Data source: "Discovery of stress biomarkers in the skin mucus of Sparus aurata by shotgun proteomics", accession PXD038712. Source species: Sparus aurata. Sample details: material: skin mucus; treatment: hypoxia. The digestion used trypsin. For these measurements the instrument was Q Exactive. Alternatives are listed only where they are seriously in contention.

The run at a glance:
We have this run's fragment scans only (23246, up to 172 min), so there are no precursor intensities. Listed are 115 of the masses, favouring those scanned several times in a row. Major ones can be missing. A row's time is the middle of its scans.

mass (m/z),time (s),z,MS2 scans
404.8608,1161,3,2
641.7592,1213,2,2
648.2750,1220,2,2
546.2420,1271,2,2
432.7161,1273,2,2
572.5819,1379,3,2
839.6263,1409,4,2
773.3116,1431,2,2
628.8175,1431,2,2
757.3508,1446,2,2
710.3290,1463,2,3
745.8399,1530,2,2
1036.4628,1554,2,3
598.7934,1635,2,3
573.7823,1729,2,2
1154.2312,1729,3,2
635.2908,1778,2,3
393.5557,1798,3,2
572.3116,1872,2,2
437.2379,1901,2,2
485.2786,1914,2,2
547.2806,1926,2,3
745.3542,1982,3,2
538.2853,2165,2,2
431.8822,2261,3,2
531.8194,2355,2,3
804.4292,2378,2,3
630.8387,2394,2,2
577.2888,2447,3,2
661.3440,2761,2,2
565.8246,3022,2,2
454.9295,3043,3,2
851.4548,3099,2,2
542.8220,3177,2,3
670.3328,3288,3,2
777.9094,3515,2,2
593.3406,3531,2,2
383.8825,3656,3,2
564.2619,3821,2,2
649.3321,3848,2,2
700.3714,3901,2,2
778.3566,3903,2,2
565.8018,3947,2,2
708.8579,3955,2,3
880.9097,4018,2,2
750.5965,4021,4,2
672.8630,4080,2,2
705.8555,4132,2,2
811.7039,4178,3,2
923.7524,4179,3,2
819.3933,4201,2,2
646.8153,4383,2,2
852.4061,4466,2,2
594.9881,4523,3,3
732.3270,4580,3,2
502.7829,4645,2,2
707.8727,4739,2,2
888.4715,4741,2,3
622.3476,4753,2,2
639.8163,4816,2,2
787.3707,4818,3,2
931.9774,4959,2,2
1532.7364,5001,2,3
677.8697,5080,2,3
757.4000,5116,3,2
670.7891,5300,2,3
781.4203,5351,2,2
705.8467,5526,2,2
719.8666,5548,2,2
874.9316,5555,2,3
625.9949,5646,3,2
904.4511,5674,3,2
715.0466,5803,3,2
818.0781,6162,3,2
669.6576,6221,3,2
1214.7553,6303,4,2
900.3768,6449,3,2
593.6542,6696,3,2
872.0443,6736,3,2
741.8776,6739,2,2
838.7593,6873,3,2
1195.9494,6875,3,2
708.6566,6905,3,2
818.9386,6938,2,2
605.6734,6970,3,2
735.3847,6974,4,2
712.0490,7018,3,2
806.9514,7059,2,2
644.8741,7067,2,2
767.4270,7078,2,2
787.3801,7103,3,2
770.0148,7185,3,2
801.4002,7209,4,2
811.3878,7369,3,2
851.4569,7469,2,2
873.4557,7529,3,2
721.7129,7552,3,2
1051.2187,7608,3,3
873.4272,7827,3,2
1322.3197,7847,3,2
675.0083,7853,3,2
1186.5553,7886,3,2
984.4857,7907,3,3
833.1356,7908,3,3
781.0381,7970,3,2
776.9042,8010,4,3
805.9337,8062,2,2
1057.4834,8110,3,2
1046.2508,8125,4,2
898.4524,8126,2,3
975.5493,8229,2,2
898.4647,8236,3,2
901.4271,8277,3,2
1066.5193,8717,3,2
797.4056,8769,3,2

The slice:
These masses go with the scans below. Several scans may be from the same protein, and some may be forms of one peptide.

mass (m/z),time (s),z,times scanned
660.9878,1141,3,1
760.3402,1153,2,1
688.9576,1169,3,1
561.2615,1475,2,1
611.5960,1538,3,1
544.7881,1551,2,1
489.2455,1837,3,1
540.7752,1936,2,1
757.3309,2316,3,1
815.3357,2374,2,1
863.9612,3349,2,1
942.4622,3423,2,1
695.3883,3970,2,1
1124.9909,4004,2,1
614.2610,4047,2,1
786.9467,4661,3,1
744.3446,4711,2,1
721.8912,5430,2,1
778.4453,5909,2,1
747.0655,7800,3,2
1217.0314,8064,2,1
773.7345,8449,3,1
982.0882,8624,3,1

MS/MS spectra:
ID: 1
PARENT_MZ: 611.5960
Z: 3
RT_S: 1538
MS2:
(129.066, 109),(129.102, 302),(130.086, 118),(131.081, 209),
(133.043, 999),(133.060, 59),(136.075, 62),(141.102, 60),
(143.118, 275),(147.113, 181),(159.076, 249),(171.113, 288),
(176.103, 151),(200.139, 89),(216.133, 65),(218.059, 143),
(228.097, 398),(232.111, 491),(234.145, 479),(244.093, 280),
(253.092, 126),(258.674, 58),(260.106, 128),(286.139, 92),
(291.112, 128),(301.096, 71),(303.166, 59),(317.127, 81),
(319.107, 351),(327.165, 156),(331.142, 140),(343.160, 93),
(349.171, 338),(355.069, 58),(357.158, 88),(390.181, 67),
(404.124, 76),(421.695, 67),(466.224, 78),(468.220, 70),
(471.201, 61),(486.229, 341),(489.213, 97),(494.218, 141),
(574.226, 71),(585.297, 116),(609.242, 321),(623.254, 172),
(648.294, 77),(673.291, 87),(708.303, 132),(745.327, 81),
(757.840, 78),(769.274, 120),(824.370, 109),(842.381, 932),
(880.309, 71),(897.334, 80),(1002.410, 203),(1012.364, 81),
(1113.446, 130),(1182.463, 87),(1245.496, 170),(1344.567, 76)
Best candidate: TGC[Carbamidomethyl]VAVDQC[Carbamidomethyl]PC[Carbamidomethyl]VHN[Deamidated]SK
Match confidence: almost certain
Other candidates: none
Protein: VWFD domain-containing protein (A0A671UB16)
Fragment matches:
129.102	y1-H2O
130.086	y1-NH3
131.081	a2
133.043	imm. C(cam)
143.118	int. VA-CO
147.113	y1
159.076	b2
171.113	int. VA
216.133	y2-H2O
218.059	int. GC[Carbamidomethyl]
232.111	int. C[Carbamidomethyl]V-CO
234.145	y2
244.093	int. DQ
253.092	int. HN[Deamidated]
260.106	int. C[Carbamidomethyl]V
286.139	int. AVD
291.112	a3
301.096	b3-H2O
317.127	int. GC[Carbamidomethyl]V
319.107	b3
331.142	int. C[Carbamidomethyl]VA
343.160	int. VDQ
349.171	y3
357.158	int. PC[Carbamidomethyl]V
404.124	int. DQC[Carbamidomethyl]
421.695	y7++
468.220	y4-H2O
471.201	b5-H2O
486.229	y4
489.213	b5
494.218	int. PC[Carbamidomethyl]VH
585.297	y5
609.242	int. PC[Carbamidomethyl]VHN[Deamidated]
623.254	y10++
708.303	y12++
745.327	y6
757.840	y13++
824.370	y7-H2O
842.381	y7
1002.410	y8
1113.446	y9-NH3
1245.496	y10
1344.567	y11

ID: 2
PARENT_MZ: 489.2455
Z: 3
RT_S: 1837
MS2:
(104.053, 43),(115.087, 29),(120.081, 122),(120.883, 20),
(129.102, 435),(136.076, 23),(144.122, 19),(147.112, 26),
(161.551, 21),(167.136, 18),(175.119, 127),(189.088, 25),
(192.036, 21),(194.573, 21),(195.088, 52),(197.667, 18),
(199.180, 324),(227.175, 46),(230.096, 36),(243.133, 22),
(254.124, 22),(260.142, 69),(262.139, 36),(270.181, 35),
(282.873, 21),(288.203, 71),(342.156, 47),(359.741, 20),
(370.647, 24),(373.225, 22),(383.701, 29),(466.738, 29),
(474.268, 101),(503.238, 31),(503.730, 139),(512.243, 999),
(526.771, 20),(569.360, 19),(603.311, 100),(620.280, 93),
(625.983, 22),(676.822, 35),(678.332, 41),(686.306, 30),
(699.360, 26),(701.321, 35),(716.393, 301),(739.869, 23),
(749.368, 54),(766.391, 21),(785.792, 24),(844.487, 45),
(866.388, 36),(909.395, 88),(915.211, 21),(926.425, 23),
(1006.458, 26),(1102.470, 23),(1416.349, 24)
Best candidate: LITDPC[Carbamidomethyl]ASNRYR
Match confidence: almost certain
Other candidates: none
Protein: VWFD domain-containing protein (A0A671UB16)
Fragment matches:
136.076	imm. Y
175.119	y1
199.180	a2
227.175	b2
383.701	y6++
503.238	y8-H2O++
503.730	y8-NH3++
512.243	y8++
620.280	y10++
676.822	y11++
678.332	y5-NH3
686.306	int. PC[Carbamidomethyl]ASNR
749.368	y6-NH3
766.391	y6
909.395	y7-NH3
926.425	y7
1006.458	y8-NH3

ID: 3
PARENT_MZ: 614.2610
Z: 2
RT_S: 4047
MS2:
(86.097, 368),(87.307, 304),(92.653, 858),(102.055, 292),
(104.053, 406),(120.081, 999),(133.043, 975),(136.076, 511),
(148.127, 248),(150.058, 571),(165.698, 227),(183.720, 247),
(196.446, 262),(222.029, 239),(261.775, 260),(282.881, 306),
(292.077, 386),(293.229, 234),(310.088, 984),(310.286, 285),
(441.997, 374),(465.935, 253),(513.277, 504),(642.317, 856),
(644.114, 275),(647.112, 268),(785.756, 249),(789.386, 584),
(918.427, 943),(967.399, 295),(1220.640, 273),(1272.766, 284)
Best candidate: QRIDEFEC[Carbamidomethyl]M
Match confidence: almost certain
Other candidates: none
Protein: Moesin a (MSN, A0A671WQX7)
Fragment matches:
86.097	imm. L/I
102.055	imm. E
104.053	imm. M
120.081	imm. F
133.043	imm. C(cam)
150.058	y1
292.077	y2-H2O
310.088	y2
513.277	b4
642.317	b5
789.386	b6
918.427	b7

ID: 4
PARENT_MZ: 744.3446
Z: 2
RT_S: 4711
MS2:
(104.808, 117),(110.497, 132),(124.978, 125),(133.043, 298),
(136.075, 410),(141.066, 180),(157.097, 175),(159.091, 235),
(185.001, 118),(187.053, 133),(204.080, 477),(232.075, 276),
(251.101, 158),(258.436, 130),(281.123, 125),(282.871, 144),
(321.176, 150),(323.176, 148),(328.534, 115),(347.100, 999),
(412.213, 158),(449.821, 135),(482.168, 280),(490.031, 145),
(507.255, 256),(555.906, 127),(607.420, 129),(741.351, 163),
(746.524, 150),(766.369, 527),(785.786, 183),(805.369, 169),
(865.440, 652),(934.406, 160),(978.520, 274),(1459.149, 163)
Best candidate: C[Carbamidomethyl]ADYLVTGTWSSK
Match confidence: almost certain
Other candidates: none
Protein: Phosphoserine aminotransferase (PSAT1, A0A671XPG8)
Fragment matches:
133.043	a1
136.075	imm. Y
159.091	imm. W
204.080	a2
232.075	b2
321.176	y3
347.100	b3
507.255	y4
766.369	y7
865.440	y8
978.520	y9

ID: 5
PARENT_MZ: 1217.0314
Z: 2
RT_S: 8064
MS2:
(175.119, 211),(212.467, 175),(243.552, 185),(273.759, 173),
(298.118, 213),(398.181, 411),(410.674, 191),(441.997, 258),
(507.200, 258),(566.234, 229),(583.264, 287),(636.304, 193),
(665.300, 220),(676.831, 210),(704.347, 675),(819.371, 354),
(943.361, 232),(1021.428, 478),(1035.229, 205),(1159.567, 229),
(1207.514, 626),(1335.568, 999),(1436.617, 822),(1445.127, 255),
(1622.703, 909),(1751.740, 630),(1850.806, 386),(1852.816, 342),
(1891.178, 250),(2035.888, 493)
Best candidate: NPWGQVEWTGAWSDDSQQWR
Match confidence: almost certain
Other candidates: none
Protein: Calpain-2 catalytic subunit (CAPN2, A0A671TE09)
Fragment matches:
175.119	y1
398.181	b3
566.234	b5-NH3
583.264	b5
665.300	b6-NH3
704.347	y5
819.371	y6
1021.428	y8
1207.514	y9
1335.568	y11
1436.617	y12
1622.703	y13
1751.740	y14
1850.806	y15
2035.888	y17

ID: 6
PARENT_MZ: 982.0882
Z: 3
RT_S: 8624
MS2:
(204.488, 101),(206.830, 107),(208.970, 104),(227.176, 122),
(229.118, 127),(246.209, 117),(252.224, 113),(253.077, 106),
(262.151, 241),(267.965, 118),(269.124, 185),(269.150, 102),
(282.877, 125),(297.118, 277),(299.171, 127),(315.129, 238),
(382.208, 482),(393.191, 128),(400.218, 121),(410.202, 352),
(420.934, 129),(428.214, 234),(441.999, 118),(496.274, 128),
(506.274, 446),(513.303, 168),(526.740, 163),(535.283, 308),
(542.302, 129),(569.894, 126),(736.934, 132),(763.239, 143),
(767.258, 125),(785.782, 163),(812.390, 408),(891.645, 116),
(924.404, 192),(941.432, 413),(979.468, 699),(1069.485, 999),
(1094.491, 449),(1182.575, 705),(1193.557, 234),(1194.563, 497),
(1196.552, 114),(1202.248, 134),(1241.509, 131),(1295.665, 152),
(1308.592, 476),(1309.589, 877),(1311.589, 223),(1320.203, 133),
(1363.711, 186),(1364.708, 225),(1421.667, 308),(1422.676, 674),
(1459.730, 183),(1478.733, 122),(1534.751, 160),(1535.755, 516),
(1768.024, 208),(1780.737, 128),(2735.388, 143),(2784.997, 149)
Best candidate: QNC[Carbamidomethyl]FDDFQC[Carbamidomethyl]AAEYLIQENYTTASR
Match confidence: highly likely
Other candidates: none
Protein: Prolyl endopeptidase (LOC115579481, A0A671VWZ2)
Fragment matches:
262.151	y2
526.740	y9-NH3++
535.283	y5
763.239	b6-NH3
812.390	y7
924.404	y8-NH3
941.432	y8
1069.485	y9
1182.575	y10
1295.665	y11
Probably co-isolated: EAGGILLDVDGGPFDLMSR [z=2] - b4 315.129, y3 393.191, b5 428.214, y4 506.274, y9 979.468, y10 1094.491, y11 1193.557, y12 1308.592, y13 1421.667, y14 1534.751

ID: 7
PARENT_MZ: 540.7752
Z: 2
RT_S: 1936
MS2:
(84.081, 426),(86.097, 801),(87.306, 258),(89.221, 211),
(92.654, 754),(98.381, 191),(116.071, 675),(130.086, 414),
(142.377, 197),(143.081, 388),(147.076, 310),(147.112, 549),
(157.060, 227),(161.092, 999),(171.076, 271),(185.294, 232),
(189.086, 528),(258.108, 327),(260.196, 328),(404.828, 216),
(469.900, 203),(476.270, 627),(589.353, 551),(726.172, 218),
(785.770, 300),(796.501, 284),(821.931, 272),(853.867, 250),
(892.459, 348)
Best candidate: TSSSELSELK
Match confidence: almost certain
Other candidates: none
Protein: Keratin 99 (LOC115581206, A0A671TU92) (or a close relative)
Fragment matches:
84.081	imm. K-NH3
86.097	imm. L/I
130.086	y1-NH3
147.112	y1
161.092	a2
171.076	b2-H2O
189.086	b2
258.108	b3-H2O
260.196	y2
476.270	y4
589.353	y5
892.459	y8

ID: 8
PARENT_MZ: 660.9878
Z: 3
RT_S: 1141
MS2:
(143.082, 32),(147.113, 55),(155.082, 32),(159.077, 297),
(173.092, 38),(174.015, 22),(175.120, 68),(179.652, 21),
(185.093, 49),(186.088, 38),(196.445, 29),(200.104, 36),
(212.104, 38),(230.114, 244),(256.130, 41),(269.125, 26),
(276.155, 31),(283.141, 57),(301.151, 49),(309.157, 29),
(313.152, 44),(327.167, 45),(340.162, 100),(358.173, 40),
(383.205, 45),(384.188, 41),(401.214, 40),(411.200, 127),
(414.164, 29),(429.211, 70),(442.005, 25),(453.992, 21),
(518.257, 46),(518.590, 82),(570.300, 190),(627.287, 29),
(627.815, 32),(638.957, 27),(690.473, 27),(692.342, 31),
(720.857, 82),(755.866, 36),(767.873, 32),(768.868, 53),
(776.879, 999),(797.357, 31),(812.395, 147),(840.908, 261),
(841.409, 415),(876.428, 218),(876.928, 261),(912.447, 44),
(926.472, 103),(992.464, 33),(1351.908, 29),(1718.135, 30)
Best candidate: TGAAGAP[Oxidation]GQDGRP[Oxidation]GPP[Oxidation]GSVGAR
Match confidence: less likely
Other candidates: none
Protein: Collagen, type I, alpha 1a (col1a1a, A0A671YMN4), if the peptide is right
Fragment matches:
143.082	int. AA
155.082	int. GP
159.077	b2
175.120	y1
185.093	int. AP[Oxidation]
186.088	int. GQ
200.104	int. GAA
212.104	b3-H2O
230.114	b3
283.141	b4-H2O
301.151	b4
313.152	int. AGAP[Oxidation]
340.162	b5-H2O
358.173	b5
401.214	a6
411.200	b6-H2O
414.164	int. P[Oxidation]GQD
429.211	b6
570.300	y12++
627.287	int. P[Oxidation]GQDGR
627.815	y13++
767.873	y16-H2O++
776.879	y16++
812.395	y17++
840.908	y18++
841.409	y18++ 13C
876.428	y19++
876.928	y19++ 13C
926.472	y10

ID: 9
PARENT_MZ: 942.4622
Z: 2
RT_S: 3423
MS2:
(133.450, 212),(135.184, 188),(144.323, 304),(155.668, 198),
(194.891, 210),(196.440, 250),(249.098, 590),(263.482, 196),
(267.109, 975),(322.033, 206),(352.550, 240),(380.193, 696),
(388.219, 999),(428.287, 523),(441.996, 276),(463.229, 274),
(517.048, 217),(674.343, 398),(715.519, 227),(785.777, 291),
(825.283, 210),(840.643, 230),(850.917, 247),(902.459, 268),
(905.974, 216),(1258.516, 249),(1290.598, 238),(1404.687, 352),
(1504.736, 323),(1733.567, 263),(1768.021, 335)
Best candidate: EHLTLC[Carbamidomethyl]EVEVTGQPSGK
Match confidence: highly likely
Other candidates: none
Protein: Fucolectin tachylectin-4 pentraxin-1 domain-containing protein (A0A671TM06)
Fragment matches:
249.098	b2-H2O
267.109	b2
380.193	b3
388.219	y4
463.229	b4-H2O
674.343	y7
902.459	y9
1290.598	y12
1504.736	y14

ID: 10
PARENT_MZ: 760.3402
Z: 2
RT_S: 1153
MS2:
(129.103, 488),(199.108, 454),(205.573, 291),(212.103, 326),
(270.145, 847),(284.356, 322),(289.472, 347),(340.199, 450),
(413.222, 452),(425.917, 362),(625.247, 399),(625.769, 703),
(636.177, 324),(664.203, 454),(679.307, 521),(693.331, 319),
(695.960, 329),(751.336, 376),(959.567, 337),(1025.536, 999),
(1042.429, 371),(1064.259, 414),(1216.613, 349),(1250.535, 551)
Best candidate: TPAPGDSNTPC[Carbamidomethyl]SSTK
Match confidence: about even
Other candidates: none
Protein: Gem (nuclear organelle) associated protein 4 (gemin4, A0A671UAZ8), if the peptide is right
Fragment matches:
129.103	y1-H2O
199.108	b2
270.145	b3
625.769	y12++
679.307	y6
751.336	prec-H2O++
1250.535	y12

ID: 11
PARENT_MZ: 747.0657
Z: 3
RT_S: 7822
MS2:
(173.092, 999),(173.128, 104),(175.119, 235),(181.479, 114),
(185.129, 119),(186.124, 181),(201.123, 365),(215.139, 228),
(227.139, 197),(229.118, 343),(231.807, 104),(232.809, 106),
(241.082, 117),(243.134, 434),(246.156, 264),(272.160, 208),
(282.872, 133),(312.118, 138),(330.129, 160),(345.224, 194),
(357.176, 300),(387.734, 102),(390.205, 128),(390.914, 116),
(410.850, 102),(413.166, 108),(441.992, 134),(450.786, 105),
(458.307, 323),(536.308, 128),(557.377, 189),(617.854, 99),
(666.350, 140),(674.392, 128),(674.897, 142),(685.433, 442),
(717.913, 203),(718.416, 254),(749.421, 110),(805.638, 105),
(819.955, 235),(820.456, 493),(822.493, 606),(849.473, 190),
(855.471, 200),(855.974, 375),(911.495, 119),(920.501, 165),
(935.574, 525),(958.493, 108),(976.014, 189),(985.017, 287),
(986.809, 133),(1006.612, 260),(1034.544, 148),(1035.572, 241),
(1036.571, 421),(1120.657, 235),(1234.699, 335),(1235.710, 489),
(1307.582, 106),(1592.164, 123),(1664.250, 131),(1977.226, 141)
Best candidate: TAVEEAGFSLNNALHQVLVAR
Match confidence: almost certain
Other candidates: none
Protein: Calpain-2 catalytic subunit (CAPN2, A0A671TE09)
Fragment matches:
173.092	b2
173.128	int. SL-CO
175.119	y1
185.129	int. AL
201.123	int. SL
229.118	int. VE
246.156	y2
272.160	b3
312.118	int. EEA-H2O
330.129	int. EEA
345.224	y3
458.307	y4
557.377	y5
617.854	y11++
674.392	y12++
674.897	y12++ 13C
685.433	y6
717.913	y13++
718.416	y13++ 13C
819.955	y15++
822.493	y7
855.471	y16++
855.974	y16++ 13C
935.574	y8
1006.612	y9
1120.657	y10
1234.699	y11
1235.710	y11 13C

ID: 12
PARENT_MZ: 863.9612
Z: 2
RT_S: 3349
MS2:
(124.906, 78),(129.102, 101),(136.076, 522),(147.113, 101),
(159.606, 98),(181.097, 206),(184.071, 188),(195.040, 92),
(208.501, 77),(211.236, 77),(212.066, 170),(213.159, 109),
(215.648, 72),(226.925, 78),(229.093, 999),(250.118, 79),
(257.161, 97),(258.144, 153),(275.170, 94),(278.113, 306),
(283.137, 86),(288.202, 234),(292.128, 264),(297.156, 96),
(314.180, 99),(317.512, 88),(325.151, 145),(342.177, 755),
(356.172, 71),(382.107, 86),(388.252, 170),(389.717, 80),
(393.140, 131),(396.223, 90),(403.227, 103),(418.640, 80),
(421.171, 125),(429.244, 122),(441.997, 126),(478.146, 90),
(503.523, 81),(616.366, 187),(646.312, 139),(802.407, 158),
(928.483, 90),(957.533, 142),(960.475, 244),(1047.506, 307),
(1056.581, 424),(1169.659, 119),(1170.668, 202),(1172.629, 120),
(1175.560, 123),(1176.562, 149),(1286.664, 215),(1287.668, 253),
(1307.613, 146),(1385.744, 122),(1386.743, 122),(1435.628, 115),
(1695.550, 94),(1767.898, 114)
Best candidate: NNLVNNTNQVEVLQK
Match confidence: almost certain
Other candidates: none
Protein: RNA helicase (DDX19B, A0A671WUJ4)
Fragment matches:
129.102	y1-H2O
147.113	y1
212.066	b2-NH3
229.093	b2
257.161	y2-H2O
258.144	y2-NH3
275.170	y2
314.180	a3
325.151	b3-NH3
342.177	b3
388.252	y3
616.366	y5
957.533	y8
1172.629	y10
1286.664	y11
1287.668	y11 13C
1385.744	y12
1386.743	y12 13C
Probably co-isolated: YQEMQSSAGVAGDDLR [z=2] - y2 288.202, b2 292.128, y3 403.227, b3 421.171, y6 646.312, y8 802.407, y10 960.475, y11 1047.506, y12 1175.560

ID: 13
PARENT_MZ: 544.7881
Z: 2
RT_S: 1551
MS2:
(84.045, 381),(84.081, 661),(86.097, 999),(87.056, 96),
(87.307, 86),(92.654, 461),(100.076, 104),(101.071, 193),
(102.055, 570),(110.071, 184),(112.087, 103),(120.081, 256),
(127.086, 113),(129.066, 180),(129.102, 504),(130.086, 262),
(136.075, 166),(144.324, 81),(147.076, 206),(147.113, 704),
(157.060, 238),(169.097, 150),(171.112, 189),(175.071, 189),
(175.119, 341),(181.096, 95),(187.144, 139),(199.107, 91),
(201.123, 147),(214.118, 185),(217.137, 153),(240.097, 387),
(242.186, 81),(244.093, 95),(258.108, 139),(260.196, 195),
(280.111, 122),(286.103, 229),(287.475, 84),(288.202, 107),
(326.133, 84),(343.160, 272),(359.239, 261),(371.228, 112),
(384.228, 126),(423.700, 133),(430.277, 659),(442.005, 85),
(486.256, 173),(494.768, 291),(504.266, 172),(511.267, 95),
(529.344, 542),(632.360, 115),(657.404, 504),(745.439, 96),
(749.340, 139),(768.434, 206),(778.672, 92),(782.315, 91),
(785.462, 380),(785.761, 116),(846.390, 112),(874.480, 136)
Best candidate: SSEQQVAALR
Match confidence: almost certain
Other candidates: none
Protein: Translocated promoter region, nuclear basket protein (TPR, A0A671VJL2)
Fragment matches:
84.045	imm. E-H2O
86.097	imm. L/I
101.071	imm. Q
102.055	imm. E
112.087	imm. R-NH3
147.076	a2
157.060	b2-H2O
175.071	b2
175.119	y1
286.103	b3-H2O
288.202	y2
359.239	y3
430.277	y4
529.344	y5
657.404	y6
768.434	y7-NH3
785.462	y7

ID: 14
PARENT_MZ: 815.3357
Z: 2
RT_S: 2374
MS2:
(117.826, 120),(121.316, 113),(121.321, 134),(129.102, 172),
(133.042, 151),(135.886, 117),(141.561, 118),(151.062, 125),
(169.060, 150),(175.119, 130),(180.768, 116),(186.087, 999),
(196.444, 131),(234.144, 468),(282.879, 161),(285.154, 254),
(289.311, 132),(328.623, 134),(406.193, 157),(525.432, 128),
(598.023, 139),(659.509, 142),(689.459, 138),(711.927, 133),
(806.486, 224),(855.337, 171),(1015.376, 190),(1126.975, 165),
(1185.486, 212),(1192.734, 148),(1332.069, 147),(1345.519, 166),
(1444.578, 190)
Best candidate: GQVC[Carbamidomethyl]GLC[Carbamidomethyl]GNYDGN[Deamidated]SK
Match confidence: almost certain
Other candidates: none
Protein: VWFD domain-containing protein (A0A671UB16)
Fragment matches:
129.102	y1-H2O
133.042	imm. C(cam)
169.060	b2-NH3
186.087	b2
234.144	y2
285.154	b3
406.193	y4
1015.376	y9
1185.486	y11
1345.519	y12
1444.578	y13

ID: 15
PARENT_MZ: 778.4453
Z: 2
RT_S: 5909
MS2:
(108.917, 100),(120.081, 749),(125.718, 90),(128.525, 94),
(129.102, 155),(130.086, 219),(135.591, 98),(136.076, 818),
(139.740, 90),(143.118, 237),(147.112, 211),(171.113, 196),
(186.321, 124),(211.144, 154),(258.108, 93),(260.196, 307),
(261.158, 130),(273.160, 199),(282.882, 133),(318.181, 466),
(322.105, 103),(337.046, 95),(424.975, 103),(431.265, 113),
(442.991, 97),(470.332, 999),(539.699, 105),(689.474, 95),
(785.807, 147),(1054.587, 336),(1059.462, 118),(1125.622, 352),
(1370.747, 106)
Best candidate: AVFLAEQNNVPILK
Match confidence: almost certain
Other candidates: none
Protein: Sodium/potassium-transporting ATPase subunit alpha (ATP1A1, A0A671YXN3)
Fragment matches:
120.081	imm. F
129.102	y1-H2O
130.086	y1-NH3
143.118	a2
147.112	y1
171.113	b2
211.144	int. PI
258.108	int. EQ
260.196	y2
261.158	int. FL
318.181	b3
431.265	b4
470.332	y4
1054.587	y9
1125.622	y10

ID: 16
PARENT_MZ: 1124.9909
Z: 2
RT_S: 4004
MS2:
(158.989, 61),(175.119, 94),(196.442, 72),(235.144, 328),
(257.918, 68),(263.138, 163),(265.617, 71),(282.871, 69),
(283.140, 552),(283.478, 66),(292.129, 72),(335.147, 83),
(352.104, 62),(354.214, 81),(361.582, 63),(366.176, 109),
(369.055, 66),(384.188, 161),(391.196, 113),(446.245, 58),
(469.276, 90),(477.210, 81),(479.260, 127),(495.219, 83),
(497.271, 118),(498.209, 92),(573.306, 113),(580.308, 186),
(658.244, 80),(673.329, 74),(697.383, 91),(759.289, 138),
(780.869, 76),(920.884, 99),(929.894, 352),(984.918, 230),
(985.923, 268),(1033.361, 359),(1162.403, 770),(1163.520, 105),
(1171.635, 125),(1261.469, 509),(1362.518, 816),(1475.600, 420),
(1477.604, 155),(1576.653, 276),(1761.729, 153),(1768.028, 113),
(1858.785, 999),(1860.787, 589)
Best candidate: VYQPGQTLTVEC[Carbamidomethyl]NTC[Carbamidomethyl]YC[Carbamidomethyl]R
Match confidence: almost certain
Other candidates: none
Protein: VWFD domain-containing protein (A0A671UB16)
Fragment matches:
175.119	y1
235.144	a2
263.138	b2
283.140	int. QPG
292.129	int. YQ
335.147	y2
384.188	int. PGQT
391.196	b3
497.271	int. PGQTL
498.209	y3
658.244	y4
673.329	b6
759.289	y5
920.884	y15-H2O++
929.894	y15++
984.918	y16-H2O++
1033.361	y7
1162.403	y8
1261.469	y9
1362.518	y10
1475.600	y11
1576.653	y12
1761.729	y14
1858.785	y15

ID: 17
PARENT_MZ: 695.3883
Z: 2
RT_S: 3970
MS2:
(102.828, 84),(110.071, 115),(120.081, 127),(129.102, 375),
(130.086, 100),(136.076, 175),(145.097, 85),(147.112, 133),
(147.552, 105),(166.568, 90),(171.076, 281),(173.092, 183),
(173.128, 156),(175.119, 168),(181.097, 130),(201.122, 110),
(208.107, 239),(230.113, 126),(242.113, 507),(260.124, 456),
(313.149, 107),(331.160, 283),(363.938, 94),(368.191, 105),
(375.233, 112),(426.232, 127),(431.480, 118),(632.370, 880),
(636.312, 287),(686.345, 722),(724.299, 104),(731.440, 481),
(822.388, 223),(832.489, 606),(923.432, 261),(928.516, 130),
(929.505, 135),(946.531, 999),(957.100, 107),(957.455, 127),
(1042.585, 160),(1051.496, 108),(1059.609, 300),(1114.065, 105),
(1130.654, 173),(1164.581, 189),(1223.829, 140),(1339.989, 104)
Best candidate: TSAALNTVGTVISR
Match confidence: almost certain
Other candidates: none
Protein: Tpd52 like 2b (TPD52L2, A0A671Z1E7)
Fragment matches:
171.076	b2-H2O
173.128	int. TV-CO
175.119	y1
201.122	int. TV
230.113	int. SAA
242.113	b3-H2O
260.124	b3
313.149	b4-H2O
331.160	b4
375.233	y3
426.232	b5-H2O
632.370	y6
731.440	y7
832.489	y8
928.516	y9-H2O
929.505	y9-NH3
946.531	y9
1042.585	y10-NH3
1059.609	y10
1130.654	y11

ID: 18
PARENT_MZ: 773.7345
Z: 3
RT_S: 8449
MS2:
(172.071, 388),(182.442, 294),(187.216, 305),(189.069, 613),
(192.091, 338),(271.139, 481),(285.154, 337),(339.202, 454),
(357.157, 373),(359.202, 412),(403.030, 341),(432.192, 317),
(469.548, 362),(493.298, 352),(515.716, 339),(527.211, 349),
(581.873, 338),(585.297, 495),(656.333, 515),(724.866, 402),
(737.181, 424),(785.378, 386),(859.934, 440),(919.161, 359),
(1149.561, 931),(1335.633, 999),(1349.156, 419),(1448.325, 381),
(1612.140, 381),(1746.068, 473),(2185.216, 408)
Best candidate: MGLSVLGNVIWGGLHEAPEPSR
Match confidence: highly likely
Other candidates: none
Protein: Si:ch211-210b2.2 (LOC115569421, A0A671TK12)
Fragment matches:
189.069	b2
271.139	int. GNV
285.154	int. LGN
359.202	y3
585.297	y5
656.333	y6
724.866	y13++
785.378	y7
859.934	y16++
1149.561	y11
1335.633	y12

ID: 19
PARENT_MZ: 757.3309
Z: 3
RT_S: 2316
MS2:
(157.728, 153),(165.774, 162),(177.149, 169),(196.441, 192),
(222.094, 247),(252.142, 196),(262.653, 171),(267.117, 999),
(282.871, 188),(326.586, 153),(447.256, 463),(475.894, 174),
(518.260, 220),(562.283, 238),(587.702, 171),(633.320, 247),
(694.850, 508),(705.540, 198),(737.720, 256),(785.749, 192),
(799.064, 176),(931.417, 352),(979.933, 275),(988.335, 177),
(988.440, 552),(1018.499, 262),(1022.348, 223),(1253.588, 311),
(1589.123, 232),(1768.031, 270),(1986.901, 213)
Best candidate: MYNDDQDSFVRHEAN[Deamidated]GSGVK
Match confidence: highly likely
Other candidates: none
Protein: Bryoporin-like (LOC115571286, A0A671XID9)
Fragment matches:
267.117	a2
447.256	y5
562.283	y6
633.320	y7
694.850	y13++
931.417	y17++
979.933	y18-NH3++
988.440	y18++

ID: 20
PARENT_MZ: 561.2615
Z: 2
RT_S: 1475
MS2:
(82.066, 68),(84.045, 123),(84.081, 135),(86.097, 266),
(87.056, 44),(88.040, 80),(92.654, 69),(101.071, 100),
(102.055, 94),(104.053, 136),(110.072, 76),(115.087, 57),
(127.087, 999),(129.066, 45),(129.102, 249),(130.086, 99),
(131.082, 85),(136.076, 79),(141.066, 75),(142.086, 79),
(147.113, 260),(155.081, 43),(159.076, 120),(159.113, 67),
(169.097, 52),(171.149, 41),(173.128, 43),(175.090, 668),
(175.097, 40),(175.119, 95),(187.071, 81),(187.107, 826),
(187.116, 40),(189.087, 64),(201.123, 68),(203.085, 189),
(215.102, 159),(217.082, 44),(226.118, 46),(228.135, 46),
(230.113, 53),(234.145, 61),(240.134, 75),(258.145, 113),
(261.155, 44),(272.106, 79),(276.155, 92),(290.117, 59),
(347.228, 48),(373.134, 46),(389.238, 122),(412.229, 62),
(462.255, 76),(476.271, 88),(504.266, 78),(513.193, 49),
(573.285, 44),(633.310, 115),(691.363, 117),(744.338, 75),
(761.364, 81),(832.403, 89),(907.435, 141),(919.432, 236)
Best candidate: AMSAQEDLEK
Match confidence: almost certain
Other candidates: none
Protein: a variant or close relative of Moesin a (MSN, A0A671WQX7)
Fragment matches:
84.045	imm. E-H2O
84.081	imm. K-NH3
86.097	imm. L/I
88.040	imm. D
101.071	imm. Q
102.055	imm. E
104.053	imm. M
129.102	y1-H2O
130.086	y1-NH3
147.113	y1
175.090	a2
203.085	b2
258.145	y2-H2O
272.106	b3-H2O
276.155	y2
290.117	b3
373.134	int. QED
389.238	y3
504.266	y4
633.310	y5
744.338	y6-NH3
761.364	y6
832.403	y7
919.432	y8

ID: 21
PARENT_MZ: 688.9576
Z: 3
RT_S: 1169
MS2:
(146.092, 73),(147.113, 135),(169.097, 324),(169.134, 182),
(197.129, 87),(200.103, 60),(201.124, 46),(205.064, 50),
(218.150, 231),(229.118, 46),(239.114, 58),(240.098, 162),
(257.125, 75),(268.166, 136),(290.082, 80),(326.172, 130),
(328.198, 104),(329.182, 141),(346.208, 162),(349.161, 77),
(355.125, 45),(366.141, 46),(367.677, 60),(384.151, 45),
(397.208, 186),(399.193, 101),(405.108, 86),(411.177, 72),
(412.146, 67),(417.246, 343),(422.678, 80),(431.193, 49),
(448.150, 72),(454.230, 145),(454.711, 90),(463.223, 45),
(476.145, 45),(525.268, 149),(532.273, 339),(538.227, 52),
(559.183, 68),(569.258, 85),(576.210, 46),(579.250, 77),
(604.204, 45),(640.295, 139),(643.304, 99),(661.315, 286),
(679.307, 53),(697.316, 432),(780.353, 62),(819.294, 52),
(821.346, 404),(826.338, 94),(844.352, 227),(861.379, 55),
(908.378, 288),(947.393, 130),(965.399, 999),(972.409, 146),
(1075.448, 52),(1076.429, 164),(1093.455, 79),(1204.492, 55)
Best candidate: QEPEEEEGNIC[Carbamidomethyl]SREC[Carbamidomethyl]AK
Match confidence: about even
Other candidates: none
Protein: Mediator of RNA polymerase II transcription subunit 17 (MED17, A0A671UPZ0), if the peptide is right
Fragment matches:
147.113	y1
201.124	y2-NH3
218.150	y2
240.098	b2-H2O
569.258	y9++
844.352	b14++

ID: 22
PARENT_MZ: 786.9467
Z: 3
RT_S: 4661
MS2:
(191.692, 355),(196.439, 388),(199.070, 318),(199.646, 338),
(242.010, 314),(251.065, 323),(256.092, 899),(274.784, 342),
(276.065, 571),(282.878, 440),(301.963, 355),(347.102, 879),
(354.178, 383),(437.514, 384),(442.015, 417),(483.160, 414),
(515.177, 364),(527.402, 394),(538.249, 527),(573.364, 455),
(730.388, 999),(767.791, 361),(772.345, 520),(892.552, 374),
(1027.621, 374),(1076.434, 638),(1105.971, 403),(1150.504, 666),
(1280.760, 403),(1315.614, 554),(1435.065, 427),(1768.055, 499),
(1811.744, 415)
Best candidate: DC[Carbamidomethyl]AVDGEC[Carbamidomethyl]ESC[Carbamidomethyl]C[Carbamidomethyl]GSFSFEDK
Match confidence: highly likely
Other candidates: none
Protein: Dipeptidyl peptidase 3 (DPP3, A0A671VN76)
Fragment matches:
276.065	b2
347.102	b3
538.249	y4
772.345	y6
1076.434	y9

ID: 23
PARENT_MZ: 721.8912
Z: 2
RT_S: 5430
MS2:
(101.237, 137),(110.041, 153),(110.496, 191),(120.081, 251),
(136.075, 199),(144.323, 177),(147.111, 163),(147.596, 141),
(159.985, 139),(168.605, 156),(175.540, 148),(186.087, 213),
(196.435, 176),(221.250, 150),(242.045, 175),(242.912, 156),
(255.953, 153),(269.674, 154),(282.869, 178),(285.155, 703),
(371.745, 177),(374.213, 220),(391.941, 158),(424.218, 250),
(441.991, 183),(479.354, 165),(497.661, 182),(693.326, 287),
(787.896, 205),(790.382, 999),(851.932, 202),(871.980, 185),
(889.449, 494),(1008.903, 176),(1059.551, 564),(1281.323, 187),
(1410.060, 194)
Best candidate: QGVVGIVPGFDQAR
Match confidence: almost certain
Other candidates: none
Protein: Si:ch211-210b2.2 (LOC115569421, A0A671TK12)
Fragment matches:
120.081	imm. F
186.087	b2
285.155	b3
374.213	y3
424.218	b5-NH3
693.326	y6
790.382	y7
889.449	y8
1059.551	y10

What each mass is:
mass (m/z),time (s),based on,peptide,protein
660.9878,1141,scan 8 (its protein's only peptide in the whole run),TGAAGAP[Oxidation]GQDGRP[Oxidation]GPP[Oxidation]GSVGAR (only a guess),"col1a1a, if the peptide is right (rests on one peptide)"
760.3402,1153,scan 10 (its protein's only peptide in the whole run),TPAPGDSNTPC[Carbamidomethyl]SSTK (uncertain),"gemin4, if the peptide is right (rests on one peptide)"
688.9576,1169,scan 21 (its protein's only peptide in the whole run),QEPEEEEGNIC[Carbamidomethyl]SREC[Carbamidomethyl]AK (uncertain),"MED17, if the peptide is right (rests on one peptide)"
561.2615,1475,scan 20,AMSAQEDLEK,a variant or close relative of MSN
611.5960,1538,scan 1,TGC[Carbamidomethyl]VAVDQC[Carbamidomethyl]PC[Carbamidomethyl]VHN[Deamidated]SK,VWFD domain-containing protein (A0A671UB16)
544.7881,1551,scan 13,SSEQQVAALR,TPR
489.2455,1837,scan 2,LITDPC[Carbamidomethyl]ASNRYR,VWFD domain-containing protein (A0A671UB16)
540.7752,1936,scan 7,TSSSELSELK,Keratin 99 (A0A671TU92) (or a close relative)
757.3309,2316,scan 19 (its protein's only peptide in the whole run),MYNDDQDSFVRHEAN[Deamidated]GSGVK,Bryoporin-like (A0A671XID9) (rests on one peptide)
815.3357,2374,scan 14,GQVC[Carbamidomethyl]GLC[Carbamidomethyl]GNYDGN[Deamidated]SK,VWFD domain-containing protein (A0A671UB16)
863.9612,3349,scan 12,NNLVNNTNQVEVLQK,DDX19B
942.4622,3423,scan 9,EHLTLC[Carbamidomethyl]EVEVTGQPSGK,Fucolectin tachylectin-4 pentraxin-1 domain-containing protein (A0A671TM06)
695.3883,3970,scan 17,TSAALNTVGTVISR,TPD52L2
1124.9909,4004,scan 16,VYQPGQTLTVEC[Carbamidomethyl]NTC[Carbamidomethyl]YC[Carbamidomethyl]R,VWFD domain-containing protein (A0A671UB16)
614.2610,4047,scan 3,QRIDEFEC[Carbamidomethyl]M,MSN
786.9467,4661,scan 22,DC[Carbamidomethyl]AVDGEC[Carbamidomethyl]ESC[Carbamidomethyl]C[Carbamidomethyl]GSFSFEDK,DPP3
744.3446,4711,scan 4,C[Carbamidomethyl]ADYLVTGTWSSK,PSAT1
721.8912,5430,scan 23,QGVVGIVPGFDQAR,Si:ch211-210b2.2 (A0A671TK12)
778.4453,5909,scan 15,AVFLAEQNNVPILK,ATP1A1
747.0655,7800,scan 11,TAVEEAGFSLNNALHQVLVAR,CAPN2
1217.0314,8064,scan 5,NPWGQVEWTGAWSDDSQQWR,CAPN2
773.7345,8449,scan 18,MGLSVLGNVIWGGLHEAPEPSR,Si:ch211-210b2.2 (A0A671TK12)
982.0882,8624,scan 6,QNC[Carbamidomethyl]FDDFQC[Carbamidomethyl]AAEYLIQENYTTASR,Prolyl endopeptidase (A0A671VWZ2)

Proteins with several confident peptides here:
- Scans 1, 2, 14 and 16: 4 peptides of VWFD domain-containing protein (A0A671UB16). These scans cover residues 285-300, 753-770, 905-919 and 951-962 of its 1468 residues.
- Scans 3 and 20: 2 peptides of Moesin a (MSN, A0A671WQX7) or of its close relatives.
- Scans 5 and 11: 2 peptides of Calpain-2 catalytic subunit (CAPN2, A0A671TE09). These scans cover residues 287-306 and 626-646 of its 691 residues.
- Scans 18 and 23: 2 peptides of Si:ch211-210b2.2 (LOC115569421, A0A671TK12). These scans cover residues 305-318 and 394-415 of its 918 residues.